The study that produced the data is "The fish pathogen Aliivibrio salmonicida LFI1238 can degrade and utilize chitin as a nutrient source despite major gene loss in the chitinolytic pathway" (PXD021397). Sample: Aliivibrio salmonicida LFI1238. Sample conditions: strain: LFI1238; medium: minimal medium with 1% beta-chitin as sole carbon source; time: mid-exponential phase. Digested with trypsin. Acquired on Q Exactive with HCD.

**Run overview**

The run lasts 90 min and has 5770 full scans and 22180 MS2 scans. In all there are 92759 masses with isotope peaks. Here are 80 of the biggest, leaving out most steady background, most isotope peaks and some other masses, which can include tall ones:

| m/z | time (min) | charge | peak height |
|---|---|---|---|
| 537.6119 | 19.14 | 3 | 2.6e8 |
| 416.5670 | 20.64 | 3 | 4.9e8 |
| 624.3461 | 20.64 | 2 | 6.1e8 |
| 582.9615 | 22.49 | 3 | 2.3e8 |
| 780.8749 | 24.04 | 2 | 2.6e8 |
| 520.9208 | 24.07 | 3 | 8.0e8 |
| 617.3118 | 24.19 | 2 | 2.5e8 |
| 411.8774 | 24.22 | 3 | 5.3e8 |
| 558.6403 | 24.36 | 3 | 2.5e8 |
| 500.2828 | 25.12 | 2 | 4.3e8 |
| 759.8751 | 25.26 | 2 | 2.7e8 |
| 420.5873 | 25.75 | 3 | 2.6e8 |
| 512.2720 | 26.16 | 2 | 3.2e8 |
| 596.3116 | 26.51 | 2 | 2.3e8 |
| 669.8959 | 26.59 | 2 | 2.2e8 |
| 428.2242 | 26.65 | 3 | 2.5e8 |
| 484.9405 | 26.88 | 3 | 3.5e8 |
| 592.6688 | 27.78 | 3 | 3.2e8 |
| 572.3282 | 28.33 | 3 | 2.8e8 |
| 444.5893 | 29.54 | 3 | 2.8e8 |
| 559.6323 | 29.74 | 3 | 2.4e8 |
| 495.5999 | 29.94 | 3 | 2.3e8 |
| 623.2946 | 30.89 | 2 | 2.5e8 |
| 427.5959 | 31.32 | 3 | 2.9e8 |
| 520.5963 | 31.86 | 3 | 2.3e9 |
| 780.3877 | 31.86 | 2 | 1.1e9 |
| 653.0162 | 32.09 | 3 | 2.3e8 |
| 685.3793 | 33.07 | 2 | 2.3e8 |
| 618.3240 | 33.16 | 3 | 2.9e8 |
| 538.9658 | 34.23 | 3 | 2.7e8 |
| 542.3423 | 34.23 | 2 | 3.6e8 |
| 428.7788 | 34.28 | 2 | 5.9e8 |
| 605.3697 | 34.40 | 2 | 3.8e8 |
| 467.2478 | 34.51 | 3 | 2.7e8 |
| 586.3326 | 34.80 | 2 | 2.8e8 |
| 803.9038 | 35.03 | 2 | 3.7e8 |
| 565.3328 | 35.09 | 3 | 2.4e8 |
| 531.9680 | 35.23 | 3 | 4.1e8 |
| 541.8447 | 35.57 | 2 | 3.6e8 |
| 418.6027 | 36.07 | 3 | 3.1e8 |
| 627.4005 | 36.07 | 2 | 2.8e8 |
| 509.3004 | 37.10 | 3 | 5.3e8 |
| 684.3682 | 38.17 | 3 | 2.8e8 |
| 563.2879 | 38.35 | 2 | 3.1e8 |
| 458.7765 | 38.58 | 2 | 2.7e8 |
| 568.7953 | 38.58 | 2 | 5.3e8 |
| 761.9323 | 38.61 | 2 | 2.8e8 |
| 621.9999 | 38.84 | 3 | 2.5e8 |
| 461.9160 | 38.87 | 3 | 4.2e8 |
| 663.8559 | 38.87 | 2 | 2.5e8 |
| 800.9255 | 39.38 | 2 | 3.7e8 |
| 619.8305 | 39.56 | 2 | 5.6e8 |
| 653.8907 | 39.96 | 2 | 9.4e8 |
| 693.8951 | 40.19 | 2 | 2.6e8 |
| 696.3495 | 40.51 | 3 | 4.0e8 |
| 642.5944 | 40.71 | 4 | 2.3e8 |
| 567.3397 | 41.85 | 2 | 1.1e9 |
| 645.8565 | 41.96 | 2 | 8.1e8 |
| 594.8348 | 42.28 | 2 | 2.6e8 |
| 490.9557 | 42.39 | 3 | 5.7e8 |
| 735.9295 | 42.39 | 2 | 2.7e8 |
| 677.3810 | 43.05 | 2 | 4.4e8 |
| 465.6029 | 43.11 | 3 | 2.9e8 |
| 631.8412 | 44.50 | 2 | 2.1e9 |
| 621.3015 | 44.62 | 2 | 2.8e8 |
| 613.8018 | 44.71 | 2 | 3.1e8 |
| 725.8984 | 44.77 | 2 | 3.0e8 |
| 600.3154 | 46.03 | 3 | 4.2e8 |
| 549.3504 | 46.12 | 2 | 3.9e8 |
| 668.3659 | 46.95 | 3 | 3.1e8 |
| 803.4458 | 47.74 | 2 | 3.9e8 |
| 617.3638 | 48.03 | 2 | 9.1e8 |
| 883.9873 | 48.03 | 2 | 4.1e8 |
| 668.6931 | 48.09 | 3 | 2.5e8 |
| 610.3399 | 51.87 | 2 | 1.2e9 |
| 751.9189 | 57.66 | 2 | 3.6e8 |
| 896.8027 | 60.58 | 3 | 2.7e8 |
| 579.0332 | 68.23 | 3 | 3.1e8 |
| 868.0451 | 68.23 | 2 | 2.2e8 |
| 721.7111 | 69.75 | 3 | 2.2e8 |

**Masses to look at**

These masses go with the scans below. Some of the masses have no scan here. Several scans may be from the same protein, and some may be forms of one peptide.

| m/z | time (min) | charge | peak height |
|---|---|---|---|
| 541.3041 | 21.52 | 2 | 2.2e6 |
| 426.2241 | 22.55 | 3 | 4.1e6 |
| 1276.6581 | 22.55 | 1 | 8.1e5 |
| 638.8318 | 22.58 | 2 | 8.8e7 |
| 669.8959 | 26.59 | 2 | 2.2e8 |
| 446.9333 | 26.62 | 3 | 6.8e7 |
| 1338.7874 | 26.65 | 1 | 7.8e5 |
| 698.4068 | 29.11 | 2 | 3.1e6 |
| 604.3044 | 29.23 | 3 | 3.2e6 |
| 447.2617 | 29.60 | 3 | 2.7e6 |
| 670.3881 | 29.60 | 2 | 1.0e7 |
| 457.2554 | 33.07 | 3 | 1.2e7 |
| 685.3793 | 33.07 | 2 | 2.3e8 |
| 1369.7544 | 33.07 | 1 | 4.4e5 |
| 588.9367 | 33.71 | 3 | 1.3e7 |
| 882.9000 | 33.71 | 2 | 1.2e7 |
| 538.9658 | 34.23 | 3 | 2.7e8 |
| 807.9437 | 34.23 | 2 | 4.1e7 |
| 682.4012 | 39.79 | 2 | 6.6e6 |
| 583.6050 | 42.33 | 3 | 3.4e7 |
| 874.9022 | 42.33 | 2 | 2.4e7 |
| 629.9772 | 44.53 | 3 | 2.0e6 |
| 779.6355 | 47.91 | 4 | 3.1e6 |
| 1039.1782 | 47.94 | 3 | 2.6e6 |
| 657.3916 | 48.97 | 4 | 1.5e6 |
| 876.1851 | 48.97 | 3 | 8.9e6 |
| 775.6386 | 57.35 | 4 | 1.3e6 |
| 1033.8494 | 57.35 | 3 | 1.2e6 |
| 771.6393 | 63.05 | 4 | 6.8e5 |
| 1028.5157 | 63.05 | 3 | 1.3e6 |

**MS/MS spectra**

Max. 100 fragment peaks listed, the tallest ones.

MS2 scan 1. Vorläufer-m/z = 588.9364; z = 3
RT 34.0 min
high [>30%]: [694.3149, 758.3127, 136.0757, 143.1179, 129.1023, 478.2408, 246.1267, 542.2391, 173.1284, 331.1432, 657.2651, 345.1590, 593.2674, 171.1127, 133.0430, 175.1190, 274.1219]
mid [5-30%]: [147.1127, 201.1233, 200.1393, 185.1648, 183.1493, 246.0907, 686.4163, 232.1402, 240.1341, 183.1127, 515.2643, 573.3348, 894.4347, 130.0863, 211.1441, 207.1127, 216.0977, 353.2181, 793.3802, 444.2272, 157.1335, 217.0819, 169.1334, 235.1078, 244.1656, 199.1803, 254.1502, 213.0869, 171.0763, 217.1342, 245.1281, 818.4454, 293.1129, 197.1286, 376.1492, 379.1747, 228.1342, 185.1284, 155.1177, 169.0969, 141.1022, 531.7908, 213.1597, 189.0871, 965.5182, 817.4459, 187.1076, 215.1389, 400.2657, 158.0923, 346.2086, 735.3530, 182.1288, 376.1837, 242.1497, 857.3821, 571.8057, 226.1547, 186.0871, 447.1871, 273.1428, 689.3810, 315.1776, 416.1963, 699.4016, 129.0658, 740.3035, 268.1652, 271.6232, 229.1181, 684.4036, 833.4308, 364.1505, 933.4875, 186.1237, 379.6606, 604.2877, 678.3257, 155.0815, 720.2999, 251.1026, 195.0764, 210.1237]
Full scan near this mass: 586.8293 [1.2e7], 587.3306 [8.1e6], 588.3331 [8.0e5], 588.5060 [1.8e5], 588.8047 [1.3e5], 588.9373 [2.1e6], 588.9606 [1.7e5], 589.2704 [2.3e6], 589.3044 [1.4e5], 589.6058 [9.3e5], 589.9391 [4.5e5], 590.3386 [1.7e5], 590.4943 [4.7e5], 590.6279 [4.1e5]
Peak identities:
m/z 175.12: y1
m/z 232.14: y2
m/z 379.17: y3
m/z 542.24: y4
m/z 271.62: y4++
m/z 657.27: y5
m/z 758.31: y6
m/z 379.66: y6++
m/z 857.38: y7
m/z 171.11: b2
m/z 331.14: b3
m/z 444.23: b4
m/z 515.26: b5
m/z 678.33: b6
m/z 158.09: y1-NH3
m/z 315.18: y3-CH4SO
m/z 478.24: y4-CH4SO
m/z 593.27: y5-CH4SO
m/z 694.31: y6-CH4SO
m/z 740.30: y6-H2O
m/z 793.38: y7-CH4SO
m/z 894.43: y8-CH4SO
m/z 143.12: a2
m/z 345.16: internal C[Carbamidomethyl]IA
m/z 364.15: internal AYE
m/z 133.04: immonium C(cam)
m/z 136.08: immonium Y
ID: AVC[Carbamidomethyl]IAYETVTDYM[Oxidation]GR
Match probability: 0.99
Protein: Alanine dehydrogenase (aladh, B6ENN0)

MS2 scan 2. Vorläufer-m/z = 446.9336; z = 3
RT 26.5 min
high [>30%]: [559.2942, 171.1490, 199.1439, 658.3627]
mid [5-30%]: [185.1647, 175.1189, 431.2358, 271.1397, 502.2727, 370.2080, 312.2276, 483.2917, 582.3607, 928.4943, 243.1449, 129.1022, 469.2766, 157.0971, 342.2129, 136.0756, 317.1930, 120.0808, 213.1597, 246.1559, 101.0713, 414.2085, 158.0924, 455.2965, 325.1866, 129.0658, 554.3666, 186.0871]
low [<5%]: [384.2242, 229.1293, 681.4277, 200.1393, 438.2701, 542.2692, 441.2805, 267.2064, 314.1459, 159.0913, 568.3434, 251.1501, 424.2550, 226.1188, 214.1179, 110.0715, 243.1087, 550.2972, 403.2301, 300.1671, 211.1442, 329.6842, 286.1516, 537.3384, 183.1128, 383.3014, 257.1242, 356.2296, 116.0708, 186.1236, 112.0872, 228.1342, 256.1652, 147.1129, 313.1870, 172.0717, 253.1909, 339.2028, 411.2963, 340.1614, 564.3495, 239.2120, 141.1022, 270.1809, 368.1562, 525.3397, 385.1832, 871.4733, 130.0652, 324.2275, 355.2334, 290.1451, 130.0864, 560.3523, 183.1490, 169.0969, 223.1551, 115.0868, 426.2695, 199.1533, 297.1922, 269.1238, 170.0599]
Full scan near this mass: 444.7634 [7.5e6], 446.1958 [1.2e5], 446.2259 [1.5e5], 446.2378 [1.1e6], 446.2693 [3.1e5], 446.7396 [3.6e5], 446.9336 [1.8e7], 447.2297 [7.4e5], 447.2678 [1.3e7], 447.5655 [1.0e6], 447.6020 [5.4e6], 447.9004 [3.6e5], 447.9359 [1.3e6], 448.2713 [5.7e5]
Peak identities:
m/z 175.12: y1
m/z 246.16: y2
m/z 317.19: y3
m/z 431.24: y4
m/z 502.27: y5
m/z 559.29: y6
m/z 658.36: y7
m/z 329.68: y7++
m/z 871.47: y10
m/z 928.49: y11
m/z 199.14: b2
m/z 312.23: b3
m/z 411.30: b4
m/z 525.34: b6
m/z 582.36: b7
m/z 681.43: b8
m/z 158.09: y1-NH3
m/z 229.13: y2-NH3
m/z 300.17: y3-NH3
m/z 414.21: y4-NH3
m/z 542.27: y6-NH3
m/z 564.35: b7-H2O
m/z 171.15: a2
m/z 383.30: a4
m/z 554.37: a7
m/z 101.07: internal GA-CO
m/z 129.07: internal GA
m/z 129.10: internal VG-CO
m/z 157.10: internal VG
m/z 172.07: internal GGG
m/z 185.16: internal VI-CO
m/z 186.09: internal AN
m/z 213.16: internal VI
m/z 214.12: internal VGG
m/z 228.13: internal VGA
m/z 243.11: internal GAN
m/z 256.17: internal GVV
m/z 257.12: internal ANA
m/z 270.18: internal IVG
m/z 271.14: internal VGGG
m/z 313.19: internal GGVV
m/z 314.15: internal GANA
m/z 112.09: immonium R-NH3
ID: VVIVGGGVVGANAAR
Match probability: 0.99
Protein: Alanine dehydrogenase (aladh, B6ENN0)

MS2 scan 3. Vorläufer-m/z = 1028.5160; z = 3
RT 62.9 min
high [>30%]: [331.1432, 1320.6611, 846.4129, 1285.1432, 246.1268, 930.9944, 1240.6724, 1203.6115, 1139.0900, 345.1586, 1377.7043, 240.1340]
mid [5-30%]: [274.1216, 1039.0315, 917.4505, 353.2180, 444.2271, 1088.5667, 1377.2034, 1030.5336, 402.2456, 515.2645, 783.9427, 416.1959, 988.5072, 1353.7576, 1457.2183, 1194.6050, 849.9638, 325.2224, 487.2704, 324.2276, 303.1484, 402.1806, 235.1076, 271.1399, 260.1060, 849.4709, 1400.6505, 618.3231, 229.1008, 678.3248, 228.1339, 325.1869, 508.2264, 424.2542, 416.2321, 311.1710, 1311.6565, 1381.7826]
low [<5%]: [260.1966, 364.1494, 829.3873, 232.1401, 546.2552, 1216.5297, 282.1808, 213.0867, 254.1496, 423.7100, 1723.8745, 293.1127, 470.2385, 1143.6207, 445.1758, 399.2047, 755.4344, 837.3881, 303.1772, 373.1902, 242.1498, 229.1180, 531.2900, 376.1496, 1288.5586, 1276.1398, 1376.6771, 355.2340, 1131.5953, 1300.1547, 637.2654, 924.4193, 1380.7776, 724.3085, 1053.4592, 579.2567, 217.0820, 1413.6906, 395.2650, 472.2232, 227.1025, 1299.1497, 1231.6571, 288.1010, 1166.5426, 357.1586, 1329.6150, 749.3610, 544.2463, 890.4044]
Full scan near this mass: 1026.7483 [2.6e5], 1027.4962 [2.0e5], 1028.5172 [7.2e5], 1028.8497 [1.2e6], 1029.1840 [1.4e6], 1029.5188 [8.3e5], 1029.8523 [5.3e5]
Compared with scan 1, this peptide measures about 1318.74 Da heavier. Recurring here: that scan's b3, b4, b5, b6 and y2. Moved by the same mass, divided by the ion's charge: that scan's y4++ to 930.99 (y17++ here), y6++ to 1039.03 (y19++ here).
Peak identities:
m/z 232.14: y2
m/z 303.18: y3
m/z 402.25: y4
m/z 531.29: y5
m/z 618.32: y6
m/z 749.36: y7
m/z 846.41: y8
m/z 423.71: y8++
m/z 917.45: y9
m/z 1030.53: y10
m/z 1143.62: y11
m/z 1240.67: y12
m/z 1353.76: y13
m/z 755.43: y14++
m/z 783.94: y15++
m/z 849.47: y16++
m/z 930.99: y17++
m/z 988.51: y18++
m/z 1039.03: y19++
m/z 1088.57: y20++
m/z 1139.09: y21++
m/z 1203.61: y22++
m/z 1285.14: y23++
m/z 1320.66: y24++
m/z 1377.20: y25++
m/z 1457.22: y26++
m/z 331.14: b3
m/z 444.23: b4
m/z 515.26: b5
m/z 678.32: b6
m/z 829.39: y8-NH3
m/z 1194.61: y22-H2O++
m/z 1276.14: y23-H2O++
m/z 1311.66: y24-H2O++
m/z 890.40: b8-H2O
m/z 303.15: a3
m/z 416.23: a4
m/z 487.27: a5
m/z 217.08: internal TD
m/z 228.13: internal VAG
m/z 229.10: internal PM
m/z 229.12: internal EV
m/z 235.11: internal AY
m/z 246.13: internal C[Carbamidomethyl]I-CO
m/z 260.11: internal VC[Carbamidomethyl]
m/z 274.12: internal C[Carbamidomethyl]I
m/z 282.18: internal LAP
m/z 293.11: internal YE
m/z 324.23: internal LPL
m/z 345.16: internal C[Carbamidomethyl]IA
m/z 364.15: internal AYE
m/z 373.19: internal VC[Carbamidomethyl]I
m/z 395.27: internal PLLA
m/z 445.18: internal PMSE
m/z 544.25: internal PMSEV
m/z 1377.70: y25++ 13C
ID: AVC[Carbamidomethyl]IAYETVTDYMGRLPLLAPMSEVAGR
Match probability: 0.99
Protein: Alanine dehydrogenase (aladh, B6ENN0)

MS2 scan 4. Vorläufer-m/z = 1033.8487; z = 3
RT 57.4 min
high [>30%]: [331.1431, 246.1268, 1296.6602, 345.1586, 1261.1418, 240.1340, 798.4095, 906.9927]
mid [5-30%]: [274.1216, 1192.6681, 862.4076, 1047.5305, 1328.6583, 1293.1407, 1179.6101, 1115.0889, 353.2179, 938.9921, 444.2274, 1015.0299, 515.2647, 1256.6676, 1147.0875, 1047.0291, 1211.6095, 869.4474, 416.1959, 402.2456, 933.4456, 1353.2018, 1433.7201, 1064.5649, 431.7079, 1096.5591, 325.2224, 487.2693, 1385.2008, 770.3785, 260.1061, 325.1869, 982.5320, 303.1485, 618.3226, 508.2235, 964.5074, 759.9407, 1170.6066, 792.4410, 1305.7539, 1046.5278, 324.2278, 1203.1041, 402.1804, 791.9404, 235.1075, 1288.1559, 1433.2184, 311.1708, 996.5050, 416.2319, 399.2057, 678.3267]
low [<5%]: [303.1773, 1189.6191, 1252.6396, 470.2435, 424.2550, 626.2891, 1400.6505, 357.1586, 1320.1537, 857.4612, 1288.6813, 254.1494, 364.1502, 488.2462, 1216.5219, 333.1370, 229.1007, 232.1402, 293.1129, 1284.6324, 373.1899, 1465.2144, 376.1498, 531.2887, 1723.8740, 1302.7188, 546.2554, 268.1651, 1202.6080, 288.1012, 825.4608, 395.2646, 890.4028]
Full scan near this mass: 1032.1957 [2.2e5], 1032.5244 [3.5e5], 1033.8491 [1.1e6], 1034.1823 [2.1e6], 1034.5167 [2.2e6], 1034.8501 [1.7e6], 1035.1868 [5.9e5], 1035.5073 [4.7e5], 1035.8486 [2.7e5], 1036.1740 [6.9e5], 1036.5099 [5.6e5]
Compared with scan 3, this peptide measures about 16.00 Da heavier. Recurring here: that scan's b4, b5, b6, y2, y3, y4, y5 and y6. Shifted by that mass, divided by the ion's charge: scan 3's y8 to 862.41, y8++ to 431.71, y9 to 933.45, y10 to 1046.53, y12 to 1256.67.
Peak identities:
m/z 232.14: y2
m/z 303.18: y3
m/z 402.25: y4
m/z 531.29: y5
m/z 618.32: y6
m/z 862.41: y8
m/z 431.71: y8++
m/z 933.45: y9
m/z 1046.53: y10
m/z 1256.67: y12
m/z 791.94: y15++
m/z 857.46: y16++
m/z 938.99: y17++
m/z 996.51: y18++
m/z 1047.03: y19++
m/z 1096.56: y20++
m/z 1147.09: y21++
m/z 1211.61: y22++
m/z 1293.14: y23++
m/z 1328.66: y24++
m/z 1385.20: y25++
m/z 1465.21: y26++
m/z 331.14: b3
m/z 444.23: b4
m/z 515.26: b5
m/z 678.33: b6
m/z 798.41: y8-CH4SO
m/z 869.45: y9-CH4SO
m/z 982.53: y10-CH4SO
m/z 1192.67: y12-CH4SO
m/z 1305.75: y13-CH4SO
m/z 759.94: y15-CH4SO++
m/z 825.46: y16-CH4SO++
m/z 906.99: y17-CH4SO++
m/z 964.51: y18-CH4SO++
m/z 1015.03: y19-CH4SO++
m/z 1064.56: y20-CH4SO++
m/z 1115.09: y21-CH4SO++
m/z 1179.61: y22-CH4SO++
m/z 1202.61: y22-H2O++
m/z 1203.10: y22-NH3++
m/z 1261.14: y23-CH4SO++
m/z 1284.63: y23-NH3++
m/z 1296.66: y24-CH4SO++
m/z 1320.15: y24-NH3++
m/z 1353.20: y25-CH4SO++
m/z 1433.22: y26-CH4SO++
m/z 890.40: b8-H2O
m/z 303.15: a3
m/z 416.23: a4
m/z 487.27: a5
m/z 324.23: internal LPL
m/z 345.16: internal C[Carbamidomethyl]IA
m/z 364.15: internal AYE
m/z 373.19: internal VC[Carbamidomethyl]I
m/z 395.26: internal PLLA
m/z 508.22: internal C[Carbamidomethyl]IAY
m/z 792.44: y15++ 13C
m/z 1047.53: y19++ 13C
m/z 1433.72: y26-CH4SO++ 13C
ID: AVC[Carbamidomethyl]IAYETVTDYMGRLPLLAPM[Oxidation]SEVAGR
Match probability: 0.99
Protein: Alanine dehydrogenase (aladh, B6ENN0)

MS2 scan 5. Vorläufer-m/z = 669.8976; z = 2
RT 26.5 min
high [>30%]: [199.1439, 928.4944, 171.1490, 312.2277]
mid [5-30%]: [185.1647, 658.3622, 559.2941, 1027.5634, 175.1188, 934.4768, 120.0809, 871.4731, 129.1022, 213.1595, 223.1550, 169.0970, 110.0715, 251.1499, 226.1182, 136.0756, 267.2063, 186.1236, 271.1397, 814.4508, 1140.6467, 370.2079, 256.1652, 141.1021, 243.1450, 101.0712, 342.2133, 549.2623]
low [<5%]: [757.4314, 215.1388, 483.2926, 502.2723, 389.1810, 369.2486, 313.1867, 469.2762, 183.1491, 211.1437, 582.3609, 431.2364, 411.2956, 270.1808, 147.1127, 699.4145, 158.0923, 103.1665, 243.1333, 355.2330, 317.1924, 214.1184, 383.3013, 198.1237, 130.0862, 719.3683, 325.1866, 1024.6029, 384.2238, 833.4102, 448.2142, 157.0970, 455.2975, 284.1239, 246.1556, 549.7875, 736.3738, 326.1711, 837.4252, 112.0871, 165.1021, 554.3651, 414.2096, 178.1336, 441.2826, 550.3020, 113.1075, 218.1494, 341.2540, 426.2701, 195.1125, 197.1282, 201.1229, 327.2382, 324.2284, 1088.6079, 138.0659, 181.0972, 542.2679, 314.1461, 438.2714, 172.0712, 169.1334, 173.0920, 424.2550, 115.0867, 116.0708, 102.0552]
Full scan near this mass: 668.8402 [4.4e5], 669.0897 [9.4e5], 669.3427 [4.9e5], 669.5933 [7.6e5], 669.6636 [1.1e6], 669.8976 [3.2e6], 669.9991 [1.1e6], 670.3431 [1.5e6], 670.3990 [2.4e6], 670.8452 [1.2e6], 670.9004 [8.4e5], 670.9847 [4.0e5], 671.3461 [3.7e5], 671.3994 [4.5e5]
The same neutral mass as scan 2, at another charge and at about the same time. Recurring here: that scan's y2, y3, y4, y5, y6, y7, y10 and y11.
Peak identities:
m/z 175.12: y1
m/z 246.16: y2
m/z 317.19: y3
m/z 431.24: y4
m/z 502.27: y5
m/z 559.29: y6
m/z 658.36: y7
m/z 757.43: y8
m/z 814.45: y9
m/z 871.47: y10
m/z 928.49: y11
m/z 1027.56: y12
m/z 1140.65: y13
m/z 199.14: b2
m/z 312.23: b3
m/z 411.30: b4
m/z 582.36: b7
m/z 158.09: y1-NH3
m/z 414.21: y4-NH3
m/z 542.27: y6-NH3
m/z 171.15: a2
m/z 383.30: a4
m/z 554.37: a7
m/z 129.10: internal VG-CO
m/z 157.10: internal VG
m/z 172.07: internal GGG
m/z 185.16: internal VI-CO
m/z 213.16: internal VI
m/z 214.12: internal VGG
m/z 256.17: internal GVV
m/z 270.18: internal IVG
m/z 271.14: internal VGGG
m/z 313.19: internal GGVV
m/z 314.15: internal GANA
m/z 369.25: internal VIVG
m/z 112.09: immonium R-NH3
ID: VVIVGGGVVGANAAR
Match probability: 0.99
Protein: Alanine dehydrogenase (aladh, B6ENN0)

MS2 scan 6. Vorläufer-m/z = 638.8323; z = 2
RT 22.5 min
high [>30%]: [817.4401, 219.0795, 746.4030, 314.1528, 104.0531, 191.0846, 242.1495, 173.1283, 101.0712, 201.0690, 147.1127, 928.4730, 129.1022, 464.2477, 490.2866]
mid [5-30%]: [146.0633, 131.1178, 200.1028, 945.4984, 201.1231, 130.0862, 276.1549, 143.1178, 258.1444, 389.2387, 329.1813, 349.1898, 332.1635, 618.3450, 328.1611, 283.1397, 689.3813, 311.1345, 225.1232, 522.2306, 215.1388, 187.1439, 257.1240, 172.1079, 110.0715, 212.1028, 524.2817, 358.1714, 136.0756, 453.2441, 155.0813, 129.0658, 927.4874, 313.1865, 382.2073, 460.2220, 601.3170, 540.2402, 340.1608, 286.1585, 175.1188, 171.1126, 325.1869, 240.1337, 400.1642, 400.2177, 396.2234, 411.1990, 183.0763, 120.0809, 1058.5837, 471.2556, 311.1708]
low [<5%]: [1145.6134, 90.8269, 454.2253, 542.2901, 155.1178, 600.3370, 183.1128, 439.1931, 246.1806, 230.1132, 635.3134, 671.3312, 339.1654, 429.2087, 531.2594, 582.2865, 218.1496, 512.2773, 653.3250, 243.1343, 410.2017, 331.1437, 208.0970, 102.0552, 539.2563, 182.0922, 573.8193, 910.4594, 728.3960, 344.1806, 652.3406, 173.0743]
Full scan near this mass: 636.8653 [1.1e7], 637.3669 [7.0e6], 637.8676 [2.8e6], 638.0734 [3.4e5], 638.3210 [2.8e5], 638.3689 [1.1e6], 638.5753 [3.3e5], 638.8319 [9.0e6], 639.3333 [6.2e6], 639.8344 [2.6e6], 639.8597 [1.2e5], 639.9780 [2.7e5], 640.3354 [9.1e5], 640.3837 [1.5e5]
Peak identities:
m/z 147.11: y1
m/z 276.15: y2
m/z 389.24: y3
m/z 490.29: y4
m/z 618.35: y5
m/z 689.38: y6
m/z 746.40: y7
m/z 817.44: y8
m/z 945.50: y9
m/z 1058.58: y10
m/z 1145.61: y11
m/z 219.08: b2
m/z 332.16: b3
m/z 460.22: b4
m/z 531.26: b5
m/z 129.10: y1-H2O
m/z 130.09: y1-NH3
m/z 258.14: y2-H2O
m/z 600.34: y5-H2O
m/z 601.32: y5-NH3
m/z 728.40: y7-H2O
m/z 400.22: y8-H2O++
m/z 927.49: y9-H2O
m/z 928.47: y9-NH3
m/z 464.25: y9-H2O++
m/z 201.07: b2-H2O
m/z 314.15: b3-H2O
m/z 191.08: a2
m/z 129.07: internal AG
m/z 172.11: internal QA-CO
m/z 173.13: internal SI-CO
m/z 183.11: internal SI-H2O
m/z 187.14: internal TL-CO
m/z 200.10: internal QA
m/z 201.12: internal SI
m/z 212.10: internal QT-H2O
m/z 215.14: internal TL
m/z 225.12: internal LE-H2O
m/z 230.11: internal QT
m/z 242.15: internal IQ
m/z 243.13: internal LE
m/z 257.12: internal QAG
m/z 311.17: internal SIQ-H2O
m/z 313.19: internal IQA
m/z 328.16: internal QAGA
m/z 329.18: internal SIQ
m/z 344.18: internal TLE
m/z 358.17: internal GAQT
m/z 101.07: immonium Q
m/z 102.06: immonium E
m/z 104.05: immonium M
ID: MSIQAGAQTLEK
Match probability: 0.99
Protein: Alanine dehydrogenase (aladh, B6ENN0)

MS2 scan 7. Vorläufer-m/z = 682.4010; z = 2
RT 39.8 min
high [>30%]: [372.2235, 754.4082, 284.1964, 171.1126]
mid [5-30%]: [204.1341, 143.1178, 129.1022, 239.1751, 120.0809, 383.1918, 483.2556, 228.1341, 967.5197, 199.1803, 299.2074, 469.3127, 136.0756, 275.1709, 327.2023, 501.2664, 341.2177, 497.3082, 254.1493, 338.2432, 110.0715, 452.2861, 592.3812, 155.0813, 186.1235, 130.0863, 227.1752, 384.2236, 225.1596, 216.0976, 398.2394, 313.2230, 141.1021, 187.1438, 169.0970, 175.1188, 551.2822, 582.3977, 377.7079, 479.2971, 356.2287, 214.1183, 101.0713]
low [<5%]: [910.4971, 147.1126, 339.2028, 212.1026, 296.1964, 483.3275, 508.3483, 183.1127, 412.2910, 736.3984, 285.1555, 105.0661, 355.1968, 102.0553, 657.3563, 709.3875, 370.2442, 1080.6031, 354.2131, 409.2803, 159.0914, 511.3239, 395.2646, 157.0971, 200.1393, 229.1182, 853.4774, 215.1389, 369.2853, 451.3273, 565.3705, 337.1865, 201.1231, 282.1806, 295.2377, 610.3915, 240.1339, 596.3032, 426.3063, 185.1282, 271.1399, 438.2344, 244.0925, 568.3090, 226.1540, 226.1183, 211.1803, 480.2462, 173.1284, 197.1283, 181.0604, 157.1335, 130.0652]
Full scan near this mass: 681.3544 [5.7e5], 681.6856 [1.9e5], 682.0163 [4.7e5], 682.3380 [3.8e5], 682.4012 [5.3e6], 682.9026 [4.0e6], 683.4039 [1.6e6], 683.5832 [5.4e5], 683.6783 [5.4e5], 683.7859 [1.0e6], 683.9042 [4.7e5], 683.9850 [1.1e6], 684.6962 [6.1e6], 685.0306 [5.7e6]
Peak identities: no ion series assigned
ID: no reliable match

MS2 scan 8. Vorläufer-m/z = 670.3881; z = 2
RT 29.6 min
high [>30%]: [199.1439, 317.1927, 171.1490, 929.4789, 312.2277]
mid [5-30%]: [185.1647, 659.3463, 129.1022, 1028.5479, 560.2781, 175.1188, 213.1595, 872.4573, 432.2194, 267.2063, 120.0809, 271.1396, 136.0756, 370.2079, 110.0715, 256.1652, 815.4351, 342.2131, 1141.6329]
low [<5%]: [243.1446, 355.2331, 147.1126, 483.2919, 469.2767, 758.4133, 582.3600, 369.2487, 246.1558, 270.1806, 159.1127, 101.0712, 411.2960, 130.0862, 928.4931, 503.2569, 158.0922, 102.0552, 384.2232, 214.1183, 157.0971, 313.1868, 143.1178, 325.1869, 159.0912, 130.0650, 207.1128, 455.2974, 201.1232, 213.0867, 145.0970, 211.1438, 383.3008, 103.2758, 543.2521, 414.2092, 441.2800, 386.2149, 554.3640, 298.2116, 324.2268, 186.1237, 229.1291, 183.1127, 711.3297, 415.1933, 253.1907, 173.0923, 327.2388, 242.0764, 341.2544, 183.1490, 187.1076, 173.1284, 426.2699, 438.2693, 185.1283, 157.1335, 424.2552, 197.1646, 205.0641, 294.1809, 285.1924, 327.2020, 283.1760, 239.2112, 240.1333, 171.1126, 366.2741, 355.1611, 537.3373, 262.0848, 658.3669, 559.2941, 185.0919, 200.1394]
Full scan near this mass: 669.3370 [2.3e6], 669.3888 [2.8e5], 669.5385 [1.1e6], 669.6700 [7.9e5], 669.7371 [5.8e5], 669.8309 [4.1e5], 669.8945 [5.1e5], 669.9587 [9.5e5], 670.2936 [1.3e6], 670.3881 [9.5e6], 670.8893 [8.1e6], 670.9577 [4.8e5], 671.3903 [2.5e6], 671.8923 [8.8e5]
Against scan 5, the neutral mass is about 0.98 Da heavier. Recurring here: scan 5's b2, b3, b4, b7, y1, y2 and y3. Shifted by that mass: scan 5's y4 to 432.22, y5 to 503.26, y6 to 560.28, y7 to 659.35, y8 to 758.41.
Peak identities:
m/z 175.12: y1
m/z 246.16: y2
m/z 317.19: y3
m/z 432.22: y4
m/z 503.26: y5
m/z 560.28: y6
m/z 659.35: y7
m/z 758.41: y8
m/z 815.44: y9
m/z 872.46: y10
m/z 929.48: y11
m/z 1028.55: y12
m/z 1141.63: y13
m/z 199.14: b2
m/z 312.23: b3
m/z 411.30: b4
m/z 582.36: b7
m/z 158.09: y1-NH3
m/z 229.13: y2-NH3
m/z 414.21: y4-H2O
m/z 415.19: y4-NH3
m/z 543.25: y6-NH3
m/z 171.15: a2
m/z 383.30: a4
m/z 554.36: a7
m/z 129.10: internal VG-CO
m/z 157.10: internal VG
m/z 185.16: internal VI-CO
m/z 213.16: internal VI
m/z 214.12: internal VGG
m/z 256.17: internal GVV
m/z 270.18: internal IVG
m/z 271.14: internal VGGG
m/z 313.19: internal GGVV
m/z 327.20: internal IVGG
m/z 369.25: internal VIVG
ID: VVIVGGGVVGAN[Deamidated]AAR
Match probability: 0.99
Protein: Alanine dehydrogenase (aladh, B6ENN0)

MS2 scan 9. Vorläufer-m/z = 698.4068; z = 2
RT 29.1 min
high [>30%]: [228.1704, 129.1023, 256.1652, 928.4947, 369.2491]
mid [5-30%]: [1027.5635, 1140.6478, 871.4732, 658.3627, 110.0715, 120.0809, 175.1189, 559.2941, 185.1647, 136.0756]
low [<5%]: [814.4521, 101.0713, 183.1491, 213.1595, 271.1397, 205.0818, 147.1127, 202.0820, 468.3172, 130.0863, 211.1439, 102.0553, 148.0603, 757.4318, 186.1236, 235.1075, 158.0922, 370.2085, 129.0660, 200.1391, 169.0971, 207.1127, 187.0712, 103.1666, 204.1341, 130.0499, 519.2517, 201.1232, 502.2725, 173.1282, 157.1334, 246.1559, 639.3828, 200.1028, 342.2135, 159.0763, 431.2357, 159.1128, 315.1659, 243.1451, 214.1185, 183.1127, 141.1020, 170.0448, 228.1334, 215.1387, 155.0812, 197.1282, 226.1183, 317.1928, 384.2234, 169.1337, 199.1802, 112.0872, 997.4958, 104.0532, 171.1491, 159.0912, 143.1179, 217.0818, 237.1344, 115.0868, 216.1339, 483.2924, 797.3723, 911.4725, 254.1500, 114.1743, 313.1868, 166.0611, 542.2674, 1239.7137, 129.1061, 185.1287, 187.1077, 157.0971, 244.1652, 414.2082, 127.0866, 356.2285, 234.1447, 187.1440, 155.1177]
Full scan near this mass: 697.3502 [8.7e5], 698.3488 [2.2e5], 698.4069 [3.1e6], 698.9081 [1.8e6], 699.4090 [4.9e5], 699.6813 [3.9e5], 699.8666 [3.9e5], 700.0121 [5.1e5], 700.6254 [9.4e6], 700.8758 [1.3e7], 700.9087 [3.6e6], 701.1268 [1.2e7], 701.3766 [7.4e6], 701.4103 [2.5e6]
Relative to scan 5, the neutral mass is about 57.02 Da heavier. Recurring here: scan 5's y6, y7, y8, y9, y10, y11, y12 and y13. Shifted by that mass: that scan's b2 to 256.17, b3 to 369.25, b4 to 468.32, b7 to 639.38.
Peak identities:
m/z 175.12: y1
m/z 246.16: y2
m/z 317.19: y3
m/z 431.24: y4
m/z 502.27: y5
m/z 559.29: y6
m/z 658.36: y7
m/z 757.43: y8
m/z 814.45: y9
m/z 871.47: y10
m/z 928.49: y11
m/z 1027.56: y12
m/z 1140.65: y13
m/z 1239.71: y14
m/z 157.10: b1
m/z 256.17: b2
m/z 369.25: b3
m/z 468.32: b4
m/z 639.38: b7
m/z 158.09: y1-NH3
m/z 414.21: y4-NH3
m/z 542.27: y6-NH3
m/z 911.47: y11-NH3
m/z 129.10: a1
m/z 228.17: a2
m/z 101.07: internal GA-CO
m/z 129.07: internal GA
m/z 185.16: internal VI-CO
m/z 213.16: internal VI
m/z 214.12: internal VGG
m/z 228.13: internal VGA
m/z 271.14: internal VGGG
m/z 313.19: internal GGVV
m/z 112.09: immonium R-NH3
ID: [Carbamidomethyl]-VVIVGGGVVGANAAR
Match probability: 0.85
Protein: Alanine dehydrogenase (aladh, B6ENN0)

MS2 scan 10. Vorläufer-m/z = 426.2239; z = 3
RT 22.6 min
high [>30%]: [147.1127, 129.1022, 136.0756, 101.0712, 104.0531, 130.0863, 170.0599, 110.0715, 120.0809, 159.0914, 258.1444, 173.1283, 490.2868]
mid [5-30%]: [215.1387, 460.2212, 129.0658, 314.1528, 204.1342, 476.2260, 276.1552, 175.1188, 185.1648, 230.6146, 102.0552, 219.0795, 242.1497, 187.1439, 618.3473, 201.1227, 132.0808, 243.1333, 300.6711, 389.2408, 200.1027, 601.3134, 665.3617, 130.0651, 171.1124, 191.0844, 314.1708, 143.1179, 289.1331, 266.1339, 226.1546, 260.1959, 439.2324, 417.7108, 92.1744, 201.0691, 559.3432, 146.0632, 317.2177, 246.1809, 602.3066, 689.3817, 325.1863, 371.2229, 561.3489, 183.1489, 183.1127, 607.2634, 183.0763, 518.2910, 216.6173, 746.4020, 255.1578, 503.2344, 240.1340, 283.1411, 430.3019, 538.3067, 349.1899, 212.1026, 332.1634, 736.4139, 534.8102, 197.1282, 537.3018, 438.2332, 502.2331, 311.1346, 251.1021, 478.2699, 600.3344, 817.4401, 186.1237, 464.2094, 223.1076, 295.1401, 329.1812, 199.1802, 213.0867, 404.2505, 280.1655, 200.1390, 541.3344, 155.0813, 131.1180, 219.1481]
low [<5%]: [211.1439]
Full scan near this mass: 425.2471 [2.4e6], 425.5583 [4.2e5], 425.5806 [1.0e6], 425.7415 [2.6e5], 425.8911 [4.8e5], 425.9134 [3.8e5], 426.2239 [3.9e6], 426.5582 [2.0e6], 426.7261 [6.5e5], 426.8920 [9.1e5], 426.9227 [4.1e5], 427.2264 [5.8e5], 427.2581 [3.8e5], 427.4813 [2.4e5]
The same neutral mass as scan 6, at another charge and at about the same time. Shared peaks include scan 6's y1, y2, y3, y4, y5, y6, y7 and y8.
Peak identities:
m/z 147.11: y1
m/z 276.16: y2
m/z 389.24: y3
m/z 490.29: y4
m/z 618.35: y5
m/z 689.38: y6
m/z 746.40: y7
m/z 817.44: y8
m/z 219.08: b2
m/z 332.16: b3
m/z 460.22: b4
m/z 129.10: y1-H2O
m/z 130.09: y1-NH3
m/z 258.14: y2-H2O
m/z 600.33: y5-H2O
m/z 601.31: y5-NH3
m/z 300.67: y5-H2O++
m/z 201.07: b2-H2O
m/z 314.15: b3-H2O
m/z 191.08: a2
m/z 200.10: internal AGA
m/z 329.18: internal SIQ
m/z 101.07: immonium Q
m/z 102.06: immonium E
m/z 104.05: immonium M
ID: MSIQAGAQTLEK
Match probability: 0.99
Protein: Alanine dehydrogenase (aladh, B6ENN0)
Looks chimeric with: KPEM[Oxidation]VIELAVK/3 at m/z 424.91, with b2 226.15, y2 246.18, y3 317.22, y4 430.30, b4 502.23, y5 559.34

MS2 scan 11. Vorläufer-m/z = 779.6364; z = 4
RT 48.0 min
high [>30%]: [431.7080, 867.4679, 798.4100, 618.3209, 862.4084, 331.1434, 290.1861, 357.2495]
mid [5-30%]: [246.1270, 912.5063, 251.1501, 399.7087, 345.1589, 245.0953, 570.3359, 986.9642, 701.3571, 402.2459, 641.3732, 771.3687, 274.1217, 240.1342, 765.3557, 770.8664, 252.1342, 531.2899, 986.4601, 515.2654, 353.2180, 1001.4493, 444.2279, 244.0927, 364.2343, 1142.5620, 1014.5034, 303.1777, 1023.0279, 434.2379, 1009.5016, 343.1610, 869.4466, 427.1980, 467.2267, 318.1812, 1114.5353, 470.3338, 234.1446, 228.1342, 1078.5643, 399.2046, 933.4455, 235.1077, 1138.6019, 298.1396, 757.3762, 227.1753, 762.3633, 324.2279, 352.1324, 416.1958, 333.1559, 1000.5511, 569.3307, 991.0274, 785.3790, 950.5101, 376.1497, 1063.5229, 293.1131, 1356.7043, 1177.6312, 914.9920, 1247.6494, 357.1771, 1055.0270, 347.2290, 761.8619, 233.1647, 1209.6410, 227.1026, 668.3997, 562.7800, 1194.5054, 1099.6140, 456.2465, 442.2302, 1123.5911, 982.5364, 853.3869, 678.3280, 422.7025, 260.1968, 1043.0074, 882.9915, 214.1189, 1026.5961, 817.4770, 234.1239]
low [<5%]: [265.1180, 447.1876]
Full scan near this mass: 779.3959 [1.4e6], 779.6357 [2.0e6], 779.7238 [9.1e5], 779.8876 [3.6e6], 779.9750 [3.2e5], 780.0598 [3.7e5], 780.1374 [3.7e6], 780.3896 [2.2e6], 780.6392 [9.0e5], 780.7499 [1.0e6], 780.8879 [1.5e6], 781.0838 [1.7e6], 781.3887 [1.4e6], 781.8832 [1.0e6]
Compared with scan 4, this peptide measures about 15.99 Da heavier. Recurring here: that scan's b6, y3, y4, y5, y6, y8, y8++ and y9. Moved by the same mass, divided by the ion's charge: scan 4's y19++ to 1055.03.
Peak identities:
m/z 303.18: y3
m/z 402.25: y4
m/z 531.29: y5
m/z 618.32: y6
m/z 765.36: y7
m/z 862.41: y8
m/z 431.71: y8++
m/z 933.45: y9
m/z 467.23: y9++
m/z 1055.03: y19++
m/z 331.14: b3
m/z 444.23: b4
m/z 515.27: b5
m/z 678.33: b6
m/z 701.36: y7-CH4SO
m/z 798.41: y8-CH4SO
m/z 399.71: y8-CH4SO++
m/z 422.70: y8-H2O++
m/z 869.45: y9-CH4SO
m/z 982.54: y10-CH4SO
m/z 1023.03: y19-CH4SO++
m/z 228.13: internal VAG
m/z 324.23: internal LPL
m/z 345.16: internal C[Carbamidomethyl]IA
m/z 357.18: internal EVAG
ID: AVC[Carbamidomethyl]IAYETVTDYM[Oxidation]GRLPLLAPM[Oxidation]SEVAGR
Match probability: 0.90
Protein: Alanine dehydrogenase (aladh, B6ENN0)

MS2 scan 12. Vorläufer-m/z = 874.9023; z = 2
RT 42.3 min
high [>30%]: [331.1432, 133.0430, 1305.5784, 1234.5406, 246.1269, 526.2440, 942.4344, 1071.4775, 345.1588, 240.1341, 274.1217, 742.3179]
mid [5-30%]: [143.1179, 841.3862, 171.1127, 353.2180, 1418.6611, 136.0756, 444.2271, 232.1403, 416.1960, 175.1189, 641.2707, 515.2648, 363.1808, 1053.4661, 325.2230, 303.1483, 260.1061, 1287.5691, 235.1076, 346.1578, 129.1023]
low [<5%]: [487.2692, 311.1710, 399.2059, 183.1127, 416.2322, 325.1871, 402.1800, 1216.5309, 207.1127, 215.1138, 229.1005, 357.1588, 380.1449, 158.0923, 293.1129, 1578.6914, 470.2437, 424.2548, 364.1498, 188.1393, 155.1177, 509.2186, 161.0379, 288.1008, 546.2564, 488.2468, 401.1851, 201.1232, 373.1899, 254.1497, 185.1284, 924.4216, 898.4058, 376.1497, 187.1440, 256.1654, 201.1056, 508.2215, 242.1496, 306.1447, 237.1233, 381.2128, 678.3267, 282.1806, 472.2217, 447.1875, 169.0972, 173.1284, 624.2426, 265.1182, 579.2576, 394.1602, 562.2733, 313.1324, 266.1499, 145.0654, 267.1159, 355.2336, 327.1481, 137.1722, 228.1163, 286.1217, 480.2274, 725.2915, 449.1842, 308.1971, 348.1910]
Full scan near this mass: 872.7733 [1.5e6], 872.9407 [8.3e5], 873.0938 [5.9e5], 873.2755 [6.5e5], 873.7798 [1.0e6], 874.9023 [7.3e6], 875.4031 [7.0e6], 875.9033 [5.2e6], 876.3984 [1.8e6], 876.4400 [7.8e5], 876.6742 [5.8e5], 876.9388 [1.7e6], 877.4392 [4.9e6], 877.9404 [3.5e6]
Against scan 1, this peptide measures about 16.00 Da lighter. Shared peaks include that scan's b2, b3, b4, b5, b6, y1 and y2. Moved by the same mass: scan 1's y3 to 363.18, y4 to 526.24, y5 to 641.27, y6 to 742.32, y7 to 841.39.
Peak identities:
m/z 175.12: y1
m/z 232.14: y2
m/z 363.18: y3
m/z 526.24: y4
m/z 641.27: y5
m/z 742.32: y6
m/z 841.39: y7
m/z 942.43: y8
m/z 1071.48: y9
m/z 1234.54: y10
m/z 1305.58: y11
m/z 1418.66: y12
m/z 1578.69: y13
m/z 171.11: b2
m/z 331.14: b3
m/z 444.23: b4
m/z 515.26: b5
m/z 678.33: b6
m/z 158.09: y1-NH3
m/z 215.11: y2-NH3
m/z 346.16: y3-NH3
m/z 509.22: y4-NH3
m/z 624.24: y5-NH3
m/z 725.29: y6-NH3
m/z 924.42: y8-H2O
m/z 1053.47: y9-H2O
m/z 1216.53: y10-H2O
m/z 1287.57: y11-H2O
m/z 313.13: b3-H2O
m/z 143.12: a2
m/z 303.15: a3
m/z 416.23: a4
m/z 487.27: a5
m/z 173.13: internal TV-CO
m/z 183.11: internal TV-H2O
m/z 185.13: internal IA
m/z 201.12: internal TV
m/z 207.11: internal AY-CO
m/z 235.11: internal AY
m/z 246.13: internal C[Carbamidomethyl]I-CO
m/z 260.11: internal VC[Carbamidomethyl]
m/z 265.12: internal YE-CO
m/z 274.12: internal C[Carbamidomethyl]I
m/z 293.11: internal YE
m/z 345.16: internal C[Carbamidomethyl]IA
m/z 348.19: internal IAY
m/z 364.15: internal AYE
m/z 373.19: internal VC[Carbamidomethyl]I
m/z 376.15: internal YET-H2O
m/z 380.14: internal TDY
m/z 394.16: internal YET
m/z 508.22: internal C[Carbamidomethyl]IAY
m/z 133.04: immonium C(cam)
m/z 136.08: immonium Y
ID: AVC[Carbamidomethyl]IAYETVTDYMGR
Match probability: 0.99
Protein: Alanine dehydrogenase (aladh, B6ENN0)

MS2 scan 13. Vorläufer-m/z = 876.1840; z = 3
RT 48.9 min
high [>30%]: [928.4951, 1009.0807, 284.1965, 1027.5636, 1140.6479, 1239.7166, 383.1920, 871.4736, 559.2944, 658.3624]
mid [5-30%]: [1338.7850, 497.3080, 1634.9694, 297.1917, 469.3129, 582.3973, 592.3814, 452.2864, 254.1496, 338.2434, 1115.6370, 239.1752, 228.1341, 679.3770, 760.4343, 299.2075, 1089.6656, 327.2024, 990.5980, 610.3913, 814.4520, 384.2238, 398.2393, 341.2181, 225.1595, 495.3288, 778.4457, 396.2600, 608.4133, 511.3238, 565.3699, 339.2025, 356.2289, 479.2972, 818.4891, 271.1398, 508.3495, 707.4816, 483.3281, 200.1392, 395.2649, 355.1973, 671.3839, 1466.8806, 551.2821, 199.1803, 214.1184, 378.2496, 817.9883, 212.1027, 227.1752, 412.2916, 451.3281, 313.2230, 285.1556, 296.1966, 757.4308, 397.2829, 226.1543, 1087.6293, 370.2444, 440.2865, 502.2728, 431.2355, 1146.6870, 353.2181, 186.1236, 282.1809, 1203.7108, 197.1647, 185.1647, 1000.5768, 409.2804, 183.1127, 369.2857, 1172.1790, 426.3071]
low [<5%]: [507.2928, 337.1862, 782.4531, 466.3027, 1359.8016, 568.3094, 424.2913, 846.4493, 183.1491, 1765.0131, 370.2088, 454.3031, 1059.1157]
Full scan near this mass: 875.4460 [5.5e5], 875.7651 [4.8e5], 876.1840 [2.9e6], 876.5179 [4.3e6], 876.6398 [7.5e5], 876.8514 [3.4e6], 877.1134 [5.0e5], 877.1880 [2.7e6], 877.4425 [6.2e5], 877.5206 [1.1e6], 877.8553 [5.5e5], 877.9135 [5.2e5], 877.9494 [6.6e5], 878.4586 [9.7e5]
Against scan 9, this peptide measures about 1230.73 Da heavier. Recurring here: scan 9's y7, y8, y9, y10, y11, y12, y13 and y14.
Peak identities:
m/z 431.24: y4
m/z 502.27: y5
m/z 559.29: y6
m/z 658.36: y7
m/z 757.43: y8
m/z 814.45: y9
m/z 871.47: y10
m/z 928.50: y11
m/z 1027.56: y12
m/z 1140.65: y13
m/z 1239.72: y14
m/z 1338.79: y15
m/z 1466.88: y16
m/z 1634.97: y18
m/z 817.99: y18++
m/z 1009.08: y22++
m/z 1115.64: y25++
m/z 1172.18: y26++
m/z 284.20: b3
m/z 397.28: b4
m/z 454.30: b5
m/z 511.32: b6
m/z 610.39: b7
m/z 1000.58: y22-NH3++
m/z 592.38: b7-H2O
m/z 369.29: a4
m/z 426.31: a5
m/z 483.33: a6
m/z 582.40: a7
m/z 199.18: internal LL-CO
m/z 200.14: internal AK
m/z 214.12: internal GGV
m/z 227.18: internal LL
m/z 228.13: internal LGG
m/z 254.15: internal GVP
m/z 271.14: internal VGGG
m/z 297.19: internal PAK
m/z 299.21: internal AKV
m/z 327.20: internal LGGV
m/z 341.22: internal LLGG
m/z 353.22: internal VPGV
m/z 383.19: internal PGVE
m/z 396.26: internal PAKV
m/z 495.33: internal PAKVV
m/z 551.28: internal PGVEPA
m/z 608.41: internal PAKVVI
m/z 818.49: y18++ 13C
ID: GLLLGGVPGVEPAKVVIVGGGVVGANAAR
Match probability: 0.99
Protein: Alanine dehydrogenase (aladh, B6ENN0)

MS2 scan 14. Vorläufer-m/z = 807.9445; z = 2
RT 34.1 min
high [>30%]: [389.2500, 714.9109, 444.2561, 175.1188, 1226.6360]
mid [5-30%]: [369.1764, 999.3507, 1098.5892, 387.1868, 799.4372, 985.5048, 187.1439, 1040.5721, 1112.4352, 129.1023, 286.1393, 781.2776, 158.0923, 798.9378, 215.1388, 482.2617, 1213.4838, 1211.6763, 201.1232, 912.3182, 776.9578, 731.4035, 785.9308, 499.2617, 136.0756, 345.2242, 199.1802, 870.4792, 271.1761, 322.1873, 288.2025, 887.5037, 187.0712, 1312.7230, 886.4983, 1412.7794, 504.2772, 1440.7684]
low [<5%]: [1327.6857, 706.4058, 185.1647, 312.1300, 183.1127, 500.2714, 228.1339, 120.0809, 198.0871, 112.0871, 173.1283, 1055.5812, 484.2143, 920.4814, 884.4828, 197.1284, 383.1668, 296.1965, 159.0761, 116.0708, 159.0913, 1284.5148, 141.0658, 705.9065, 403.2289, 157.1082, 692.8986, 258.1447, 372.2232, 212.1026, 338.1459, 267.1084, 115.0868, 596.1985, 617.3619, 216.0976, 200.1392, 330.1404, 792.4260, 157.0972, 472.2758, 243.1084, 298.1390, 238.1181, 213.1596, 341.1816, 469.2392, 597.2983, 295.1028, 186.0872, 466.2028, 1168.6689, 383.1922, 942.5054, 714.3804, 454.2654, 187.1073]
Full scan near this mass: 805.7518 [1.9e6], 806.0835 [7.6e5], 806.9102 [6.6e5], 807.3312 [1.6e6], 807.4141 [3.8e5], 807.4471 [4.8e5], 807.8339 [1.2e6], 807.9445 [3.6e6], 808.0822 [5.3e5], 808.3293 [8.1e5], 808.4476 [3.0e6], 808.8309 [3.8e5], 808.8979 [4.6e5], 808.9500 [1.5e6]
Peak identities:
m/z 175.12: y1
m/z 288.20: y2
m/z 389.25: y3
m/z 504.28: y4
m/z 617.36: y5
m/z 731.40: y6
m/z 887.50: y7
m/z 444.26: y7++
m/z 714.91: y12++
m/z 187.07: b2
m/z 286.14: b3
m/z 387.19: b4
m/z 500.27: b5
m/z 884.48: b8
m/z 1226.64: b11
m/z 1327.69: b12
m/z 1440.77: b13
m/z 157.11: y1-H2O
m/z 158.09: y1-NH3
m/z 271.18: y2-NH3
m/z 372.22: y3-NH3
m/z 714.38: y6-NH3
m/z 870.48: y7-NH3
m/z 985.50: y8-NH3
m/z 1098.59: y9-NH3
m/z 1211.68: y10-NH3
m/z 1312.72: y11-NH3
m/z 705.91: y12-H2O++
m/z 369.18: b4-H2O
m/z 482.26: b5-H2O
m/z 159.08: a2
m/z 258.14: a3
m/z 472.28: a5
m/z 1412.78: a13
m/z 798.94: p-H2O++
m/z 799.44: p-NH3++
m/z 173.13: internal VT-CO
m/z 183.11: internal VT-H2O
m/z 187.14: internal TI-CO
m/z 197.13: internal TI-H2O
m/z 200.14: internal NL-CO
m/z 201.12: internal VT
m/z 215.14: internal TI
m/z 228.13: internal NL
m/z 499.26: internal LDRN
m/z 112.09: immonium R-NH3
m/z 706.41: y12-H2O++ 13C
ID: ADVTILDRNLDTLR
Match probability: 0.99
Protein: Alanine dehydrogenase (aladh, B6ENN0)

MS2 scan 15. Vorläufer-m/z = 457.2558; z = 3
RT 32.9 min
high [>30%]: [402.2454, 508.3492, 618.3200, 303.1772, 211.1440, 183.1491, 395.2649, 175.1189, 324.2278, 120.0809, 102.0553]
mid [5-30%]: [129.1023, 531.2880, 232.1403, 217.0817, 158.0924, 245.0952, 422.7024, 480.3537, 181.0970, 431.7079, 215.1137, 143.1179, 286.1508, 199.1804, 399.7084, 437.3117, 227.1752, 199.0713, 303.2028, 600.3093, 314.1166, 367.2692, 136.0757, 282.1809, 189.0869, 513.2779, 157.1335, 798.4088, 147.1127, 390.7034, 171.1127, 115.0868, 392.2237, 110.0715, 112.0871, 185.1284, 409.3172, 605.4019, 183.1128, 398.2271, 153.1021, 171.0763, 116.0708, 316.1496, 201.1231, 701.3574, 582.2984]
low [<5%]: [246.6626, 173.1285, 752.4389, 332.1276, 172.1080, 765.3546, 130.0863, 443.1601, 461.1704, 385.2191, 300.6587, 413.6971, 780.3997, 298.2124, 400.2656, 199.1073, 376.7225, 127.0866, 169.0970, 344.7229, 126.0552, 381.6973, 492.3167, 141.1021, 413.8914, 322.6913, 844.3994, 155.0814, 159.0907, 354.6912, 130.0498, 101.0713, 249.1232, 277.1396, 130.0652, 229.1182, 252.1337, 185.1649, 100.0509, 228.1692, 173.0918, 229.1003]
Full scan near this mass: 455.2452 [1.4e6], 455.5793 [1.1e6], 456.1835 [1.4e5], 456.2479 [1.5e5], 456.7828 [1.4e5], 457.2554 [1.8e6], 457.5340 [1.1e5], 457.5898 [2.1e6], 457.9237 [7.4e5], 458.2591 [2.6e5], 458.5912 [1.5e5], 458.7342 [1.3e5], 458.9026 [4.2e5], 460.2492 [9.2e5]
Compared with scan 4, the neutral mass is about 1729.78 Da lighter. The peaks in common include that scan's y2, y3, y4, y5, y6 and y8++.
Peak identities:
m/z 175.12: y1
m/z 232.14: y2
m/z 303.18: y3
m/z 402.25: y4
m/z 531.29: y5
m/z 618.32: y6
m/z 765.35: y7
m/z 431.71: y8++
m/z 211.14: b2
m/z 324.23: b3
m/z 437.31: b4
m/z 508.35: b5
m/z 605.40: b6
m/z 752.44: b7
m/z 158.09: y1-NH3
m/z 215.11: y2-NH3
m/z 286.15: y3-NH3
m/z 385.22: y4-NH3
m/z 513.28: y5-H2O
m/z 600.31: y6-H2O
m/z 300.66: y6-H2O++
m/z 701.36: y7-CH4SO
m/z 798.41: y8-CH4SO
m/z 844.40: y8-H2O
m/z 399.71: y8-CH4SO++
m/z 422.70: y8-H2O++
m/z 183.15: a2
m/z 409.32: a4
m/z 480.35: a5
m/z 141.10: internal AP-CO
m/z 143.12: internal VA-CO
m/z 157.13: internal LA-CO
m/z 169.10: internal AP
m/z 171.11: internal VA
m/z 185.13: internal LA
m/z 189.09: internal SE-CO
m/z 199.07: internal SE-H2O
m/z 199.18: internal LL-CO
m/z 201.12: internal EV-CO
m/z 217.08: internal SE
m/z 227.18: internal LL
m/z 229.12: internal EV
m/z 245.10: internal PM[Oxidation]
m/z 282.18: internal LAP
m/z 298.21: internal LLA
m/z 314.12: internal PM[Oxidation]S-H2O
m/z 316.15: internal SEV
m/z 332.13: internal PM[Oxidation]S
m/z 395.26: internal PLLA
m/z 461.17: internal PM[Oxidation]SE
m/z 492.32: internal PLLAP
m/z 102.06: immonium E
m/z 112.09: immonium R-NH3
ID: LPLLAPM[Oxidation]SEVAGR
Match probability: 0.98
Protein: Alanine dehydrogenase (aladh, B6ENN0)

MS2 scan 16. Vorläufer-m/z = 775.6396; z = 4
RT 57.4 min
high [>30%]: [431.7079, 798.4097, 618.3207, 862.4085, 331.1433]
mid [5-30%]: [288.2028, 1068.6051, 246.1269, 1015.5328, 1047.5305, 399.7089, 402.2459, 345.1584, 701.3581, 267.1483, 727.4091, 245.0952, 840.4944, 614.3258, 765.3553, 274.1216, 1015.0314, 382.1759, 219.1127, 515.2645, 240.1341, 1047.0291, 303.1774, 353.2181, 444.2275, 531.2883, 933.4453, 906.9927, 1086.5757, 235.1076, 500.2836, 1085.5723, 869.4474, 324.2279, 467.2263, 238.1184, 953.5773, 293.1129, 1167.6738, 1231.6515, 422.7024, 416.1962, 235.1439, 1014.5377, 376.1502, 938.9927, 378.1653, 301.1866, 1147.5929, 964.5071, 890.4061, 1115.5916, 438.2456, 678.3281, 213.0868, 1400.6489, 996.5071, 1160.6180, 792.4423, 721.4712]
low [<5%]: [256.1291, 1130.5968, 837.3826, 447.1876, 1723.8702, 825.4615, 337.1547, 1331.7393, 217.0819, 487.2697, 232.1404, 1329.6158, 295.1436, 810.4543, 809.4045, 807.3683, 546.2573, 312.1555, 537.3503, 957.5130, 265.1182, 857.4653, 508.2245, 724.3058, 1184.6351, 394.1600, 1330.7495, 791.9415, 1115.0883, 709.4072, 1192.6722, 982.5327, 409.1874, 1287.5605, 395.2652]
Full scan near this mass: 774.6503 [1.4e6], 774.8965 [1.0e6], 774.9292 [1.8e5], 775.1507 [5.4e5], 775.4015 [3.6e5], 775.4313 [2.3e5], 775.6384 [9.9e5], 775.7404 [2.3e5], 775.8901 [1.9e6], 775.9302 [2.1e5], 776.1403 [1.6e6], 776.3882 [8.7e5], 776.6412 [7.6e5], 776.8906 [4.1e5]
The same neutral mass as scan 4, in a different charge state and at about the same time. The peaks in common include that scan's y8, y8++, y9, y15++, y16++, y17++, y18++ and y19++.
Peak identities:
m/z 232.14: y2
m/z 303.18: y3
m/z 402.25: y4
m/z 531.29: y5
m/z 618.32: y6
m/z 765.36: y7
m/z 862.41: y8
m/z 431.71: y8++
m/z 933.45: y9
m/z 467.23: y9++
m/z 791.94: y15++
m/z 857.47: y16++
m/z 938.99: y17++
m/z 996.51: y18++
m/z 1047.03: y19++
m/z 331.14: b3
m/z 444.23: b4
m/z 515.26: b5
m/z 678.33: b6
m/z 807.37: b7
m/z 701.36: y7-CH4SO
m/z 798.41: y8-CH4SO
m/z 399.71: y8-CH4SO++
m/z 422.70: y8-H2O++
m/z 869.45: y9-CH4SO
m/z 982.53: y10-CH4SO
m/z 1192.67: y12-CH4SO
m/z 825.46: y16-CH4SO++
m/z 906.99: y17-CH4SO++
m/z 964.51: y18-CH4SO++
m/z 1015.03: y19-CH4SO++
m/z 890.41: b8-H2O
m/z 487.27: a5
m/z 324.23: internal LPL
m/z 345.16: internal C[Carbamidomethyl]IA
m/z 376.15: internal YET-H2O
m/z 394.16: internal YET
m/z 395.27: internal PLLA
m/z 508.22: internal C[Carbamidomethyl]IAY
m/z 792.44: y15++ 13C
m/z 1015.53: y19-CH4SO++ 13C
m/z 1047.53: y19++ 13C
ID: AVC[Carbamidomethyl]IAYETVTDYMGRLPLLAPM[Oxidation]SEVAGR
Match probability: 0.99
Protein: Alanine dehydrogenase (aladh, B6ENN0)
Looks chimeric with: FAYVDILLNPDIR/2 at m/z 774.93, with b2 219.11, y2 288.20, b3 382.18, y4 500.28, y5 614.33, y6 727.41, y7 840.49, y8 953.58, y9 1068.61, y10 1167.67

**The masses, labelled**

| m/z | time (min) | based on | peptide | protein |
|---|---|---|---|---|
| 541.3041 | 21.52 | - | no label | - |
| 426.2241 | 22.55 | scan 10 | MSIQAGAQTLEK | aladh |
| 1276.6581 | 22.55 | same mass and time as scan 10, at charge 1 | MSIQAGAQTLEK | aladh |
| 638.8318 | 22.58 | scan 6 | MSIQAGAQTLEK | aladh |
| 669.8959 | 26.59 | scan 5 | VVIVGGGVVGANAAR | aladh |
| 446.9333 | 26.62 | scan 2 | VVIVGGGVVGANAAR | aladh |
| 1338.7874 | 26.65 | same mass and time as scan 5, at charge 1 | VVIVGGGVVGANAAR | aladh |
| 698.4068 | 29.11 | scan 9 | [Carbamidomethyl]-VVIVGGGVVGANAAR | aladh |
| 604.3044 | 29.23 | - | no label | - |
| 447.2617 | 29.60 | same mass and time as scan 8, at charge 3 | VVIVGGGVVGAN[Deamidated]AAR | aladh |
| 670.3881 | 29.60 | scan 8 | VVIVGGGVVGAN[Deamidated]AAR | aladh |
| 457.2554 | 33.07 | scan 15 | LPLLAPM[Oxidation]SEVAGR | aladh |
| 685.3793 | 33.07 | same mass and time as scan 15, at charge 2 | LPLLAPM[Oxidation]SEVAGR | aladh |
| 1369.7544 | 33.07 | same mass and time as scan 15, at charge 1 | LPLLAPM[Oxidation]SEVAGR | aladh |
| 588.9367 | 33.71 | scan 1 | AVC[Carbamidomethyl]IAYETVTDYM[Oxidation]GR | aladh |
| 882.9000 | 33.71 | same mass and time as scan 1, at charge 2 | AVC[Carbamidomethyl]IAYETVTDYM[Oxidation]GR | aladh |
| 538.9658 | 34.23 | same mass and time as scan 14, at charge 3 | ADVTILDRNLDTLR | aladh |
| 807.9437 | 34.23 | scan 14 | ADVTILDRNLDTLR | aladh |
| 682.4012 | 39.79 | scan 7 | no label | - |
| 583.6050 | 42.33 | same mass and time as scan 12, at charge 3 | AVC[Carbamidomethyl]IAYETVTDYMGR | aladh |
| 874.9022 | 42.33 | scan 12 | AVC[Carbamidomethyl]IAYETVTDYMGR | aladh |
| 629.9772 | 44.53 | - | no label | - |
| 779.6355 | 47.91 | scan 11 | AVC[Carbamidomethyl]IAYETVTDYM[Oxidation]GRLPLLAPM[Oxidation]SEVAGR | aladh |
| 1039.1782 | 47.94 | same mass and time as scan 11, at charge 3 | AVC[Carbamidomethyl]IAYETVTDYM[Oxidation]GRLPLLAPM[Oxidation]SEVAGR | aladh |
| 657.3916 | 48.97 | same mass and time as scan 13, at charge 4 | GLLLGGVPGVEPAKVVIVGGGVVGANAAR | aladh |
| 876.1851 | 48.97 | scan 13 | GLLLGGVPGVEPAKVVIVGGGVVGANAAR | aladh |
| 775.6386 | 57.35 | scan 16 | AVC[Carbamidomethyl]IAYETVTDYMGRLPLLAPM[Oxidation]SEVAGR | aladh |
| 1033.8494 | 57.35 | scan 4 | AVC[Carbamidomethyl]IAYETVTDYMGRLPLLAPM[Oxidation]SEVAGR | aladh |
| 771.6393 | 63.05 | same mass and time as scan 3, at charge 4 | AVC[Carbamidomethyl]IAYETVTDYMGRLPLLAPMSEVAGR | aladh |
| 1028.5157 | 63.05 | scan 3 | AVC[Carbamidomethyl]IAYETVTDYMGRLPLLAPMSEVAGR | aladh |

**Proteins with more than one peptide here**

- Scans 1, 2, 3, 4, 5, 6, 8, 9, 10, 11, 12, 13, 14, 15 and 16: 7 peptides of Alanine dehydrogenase (aladh, B6ENN0). These scans cover residues 112-151, 157-185 and 192-205 of its 372 residues.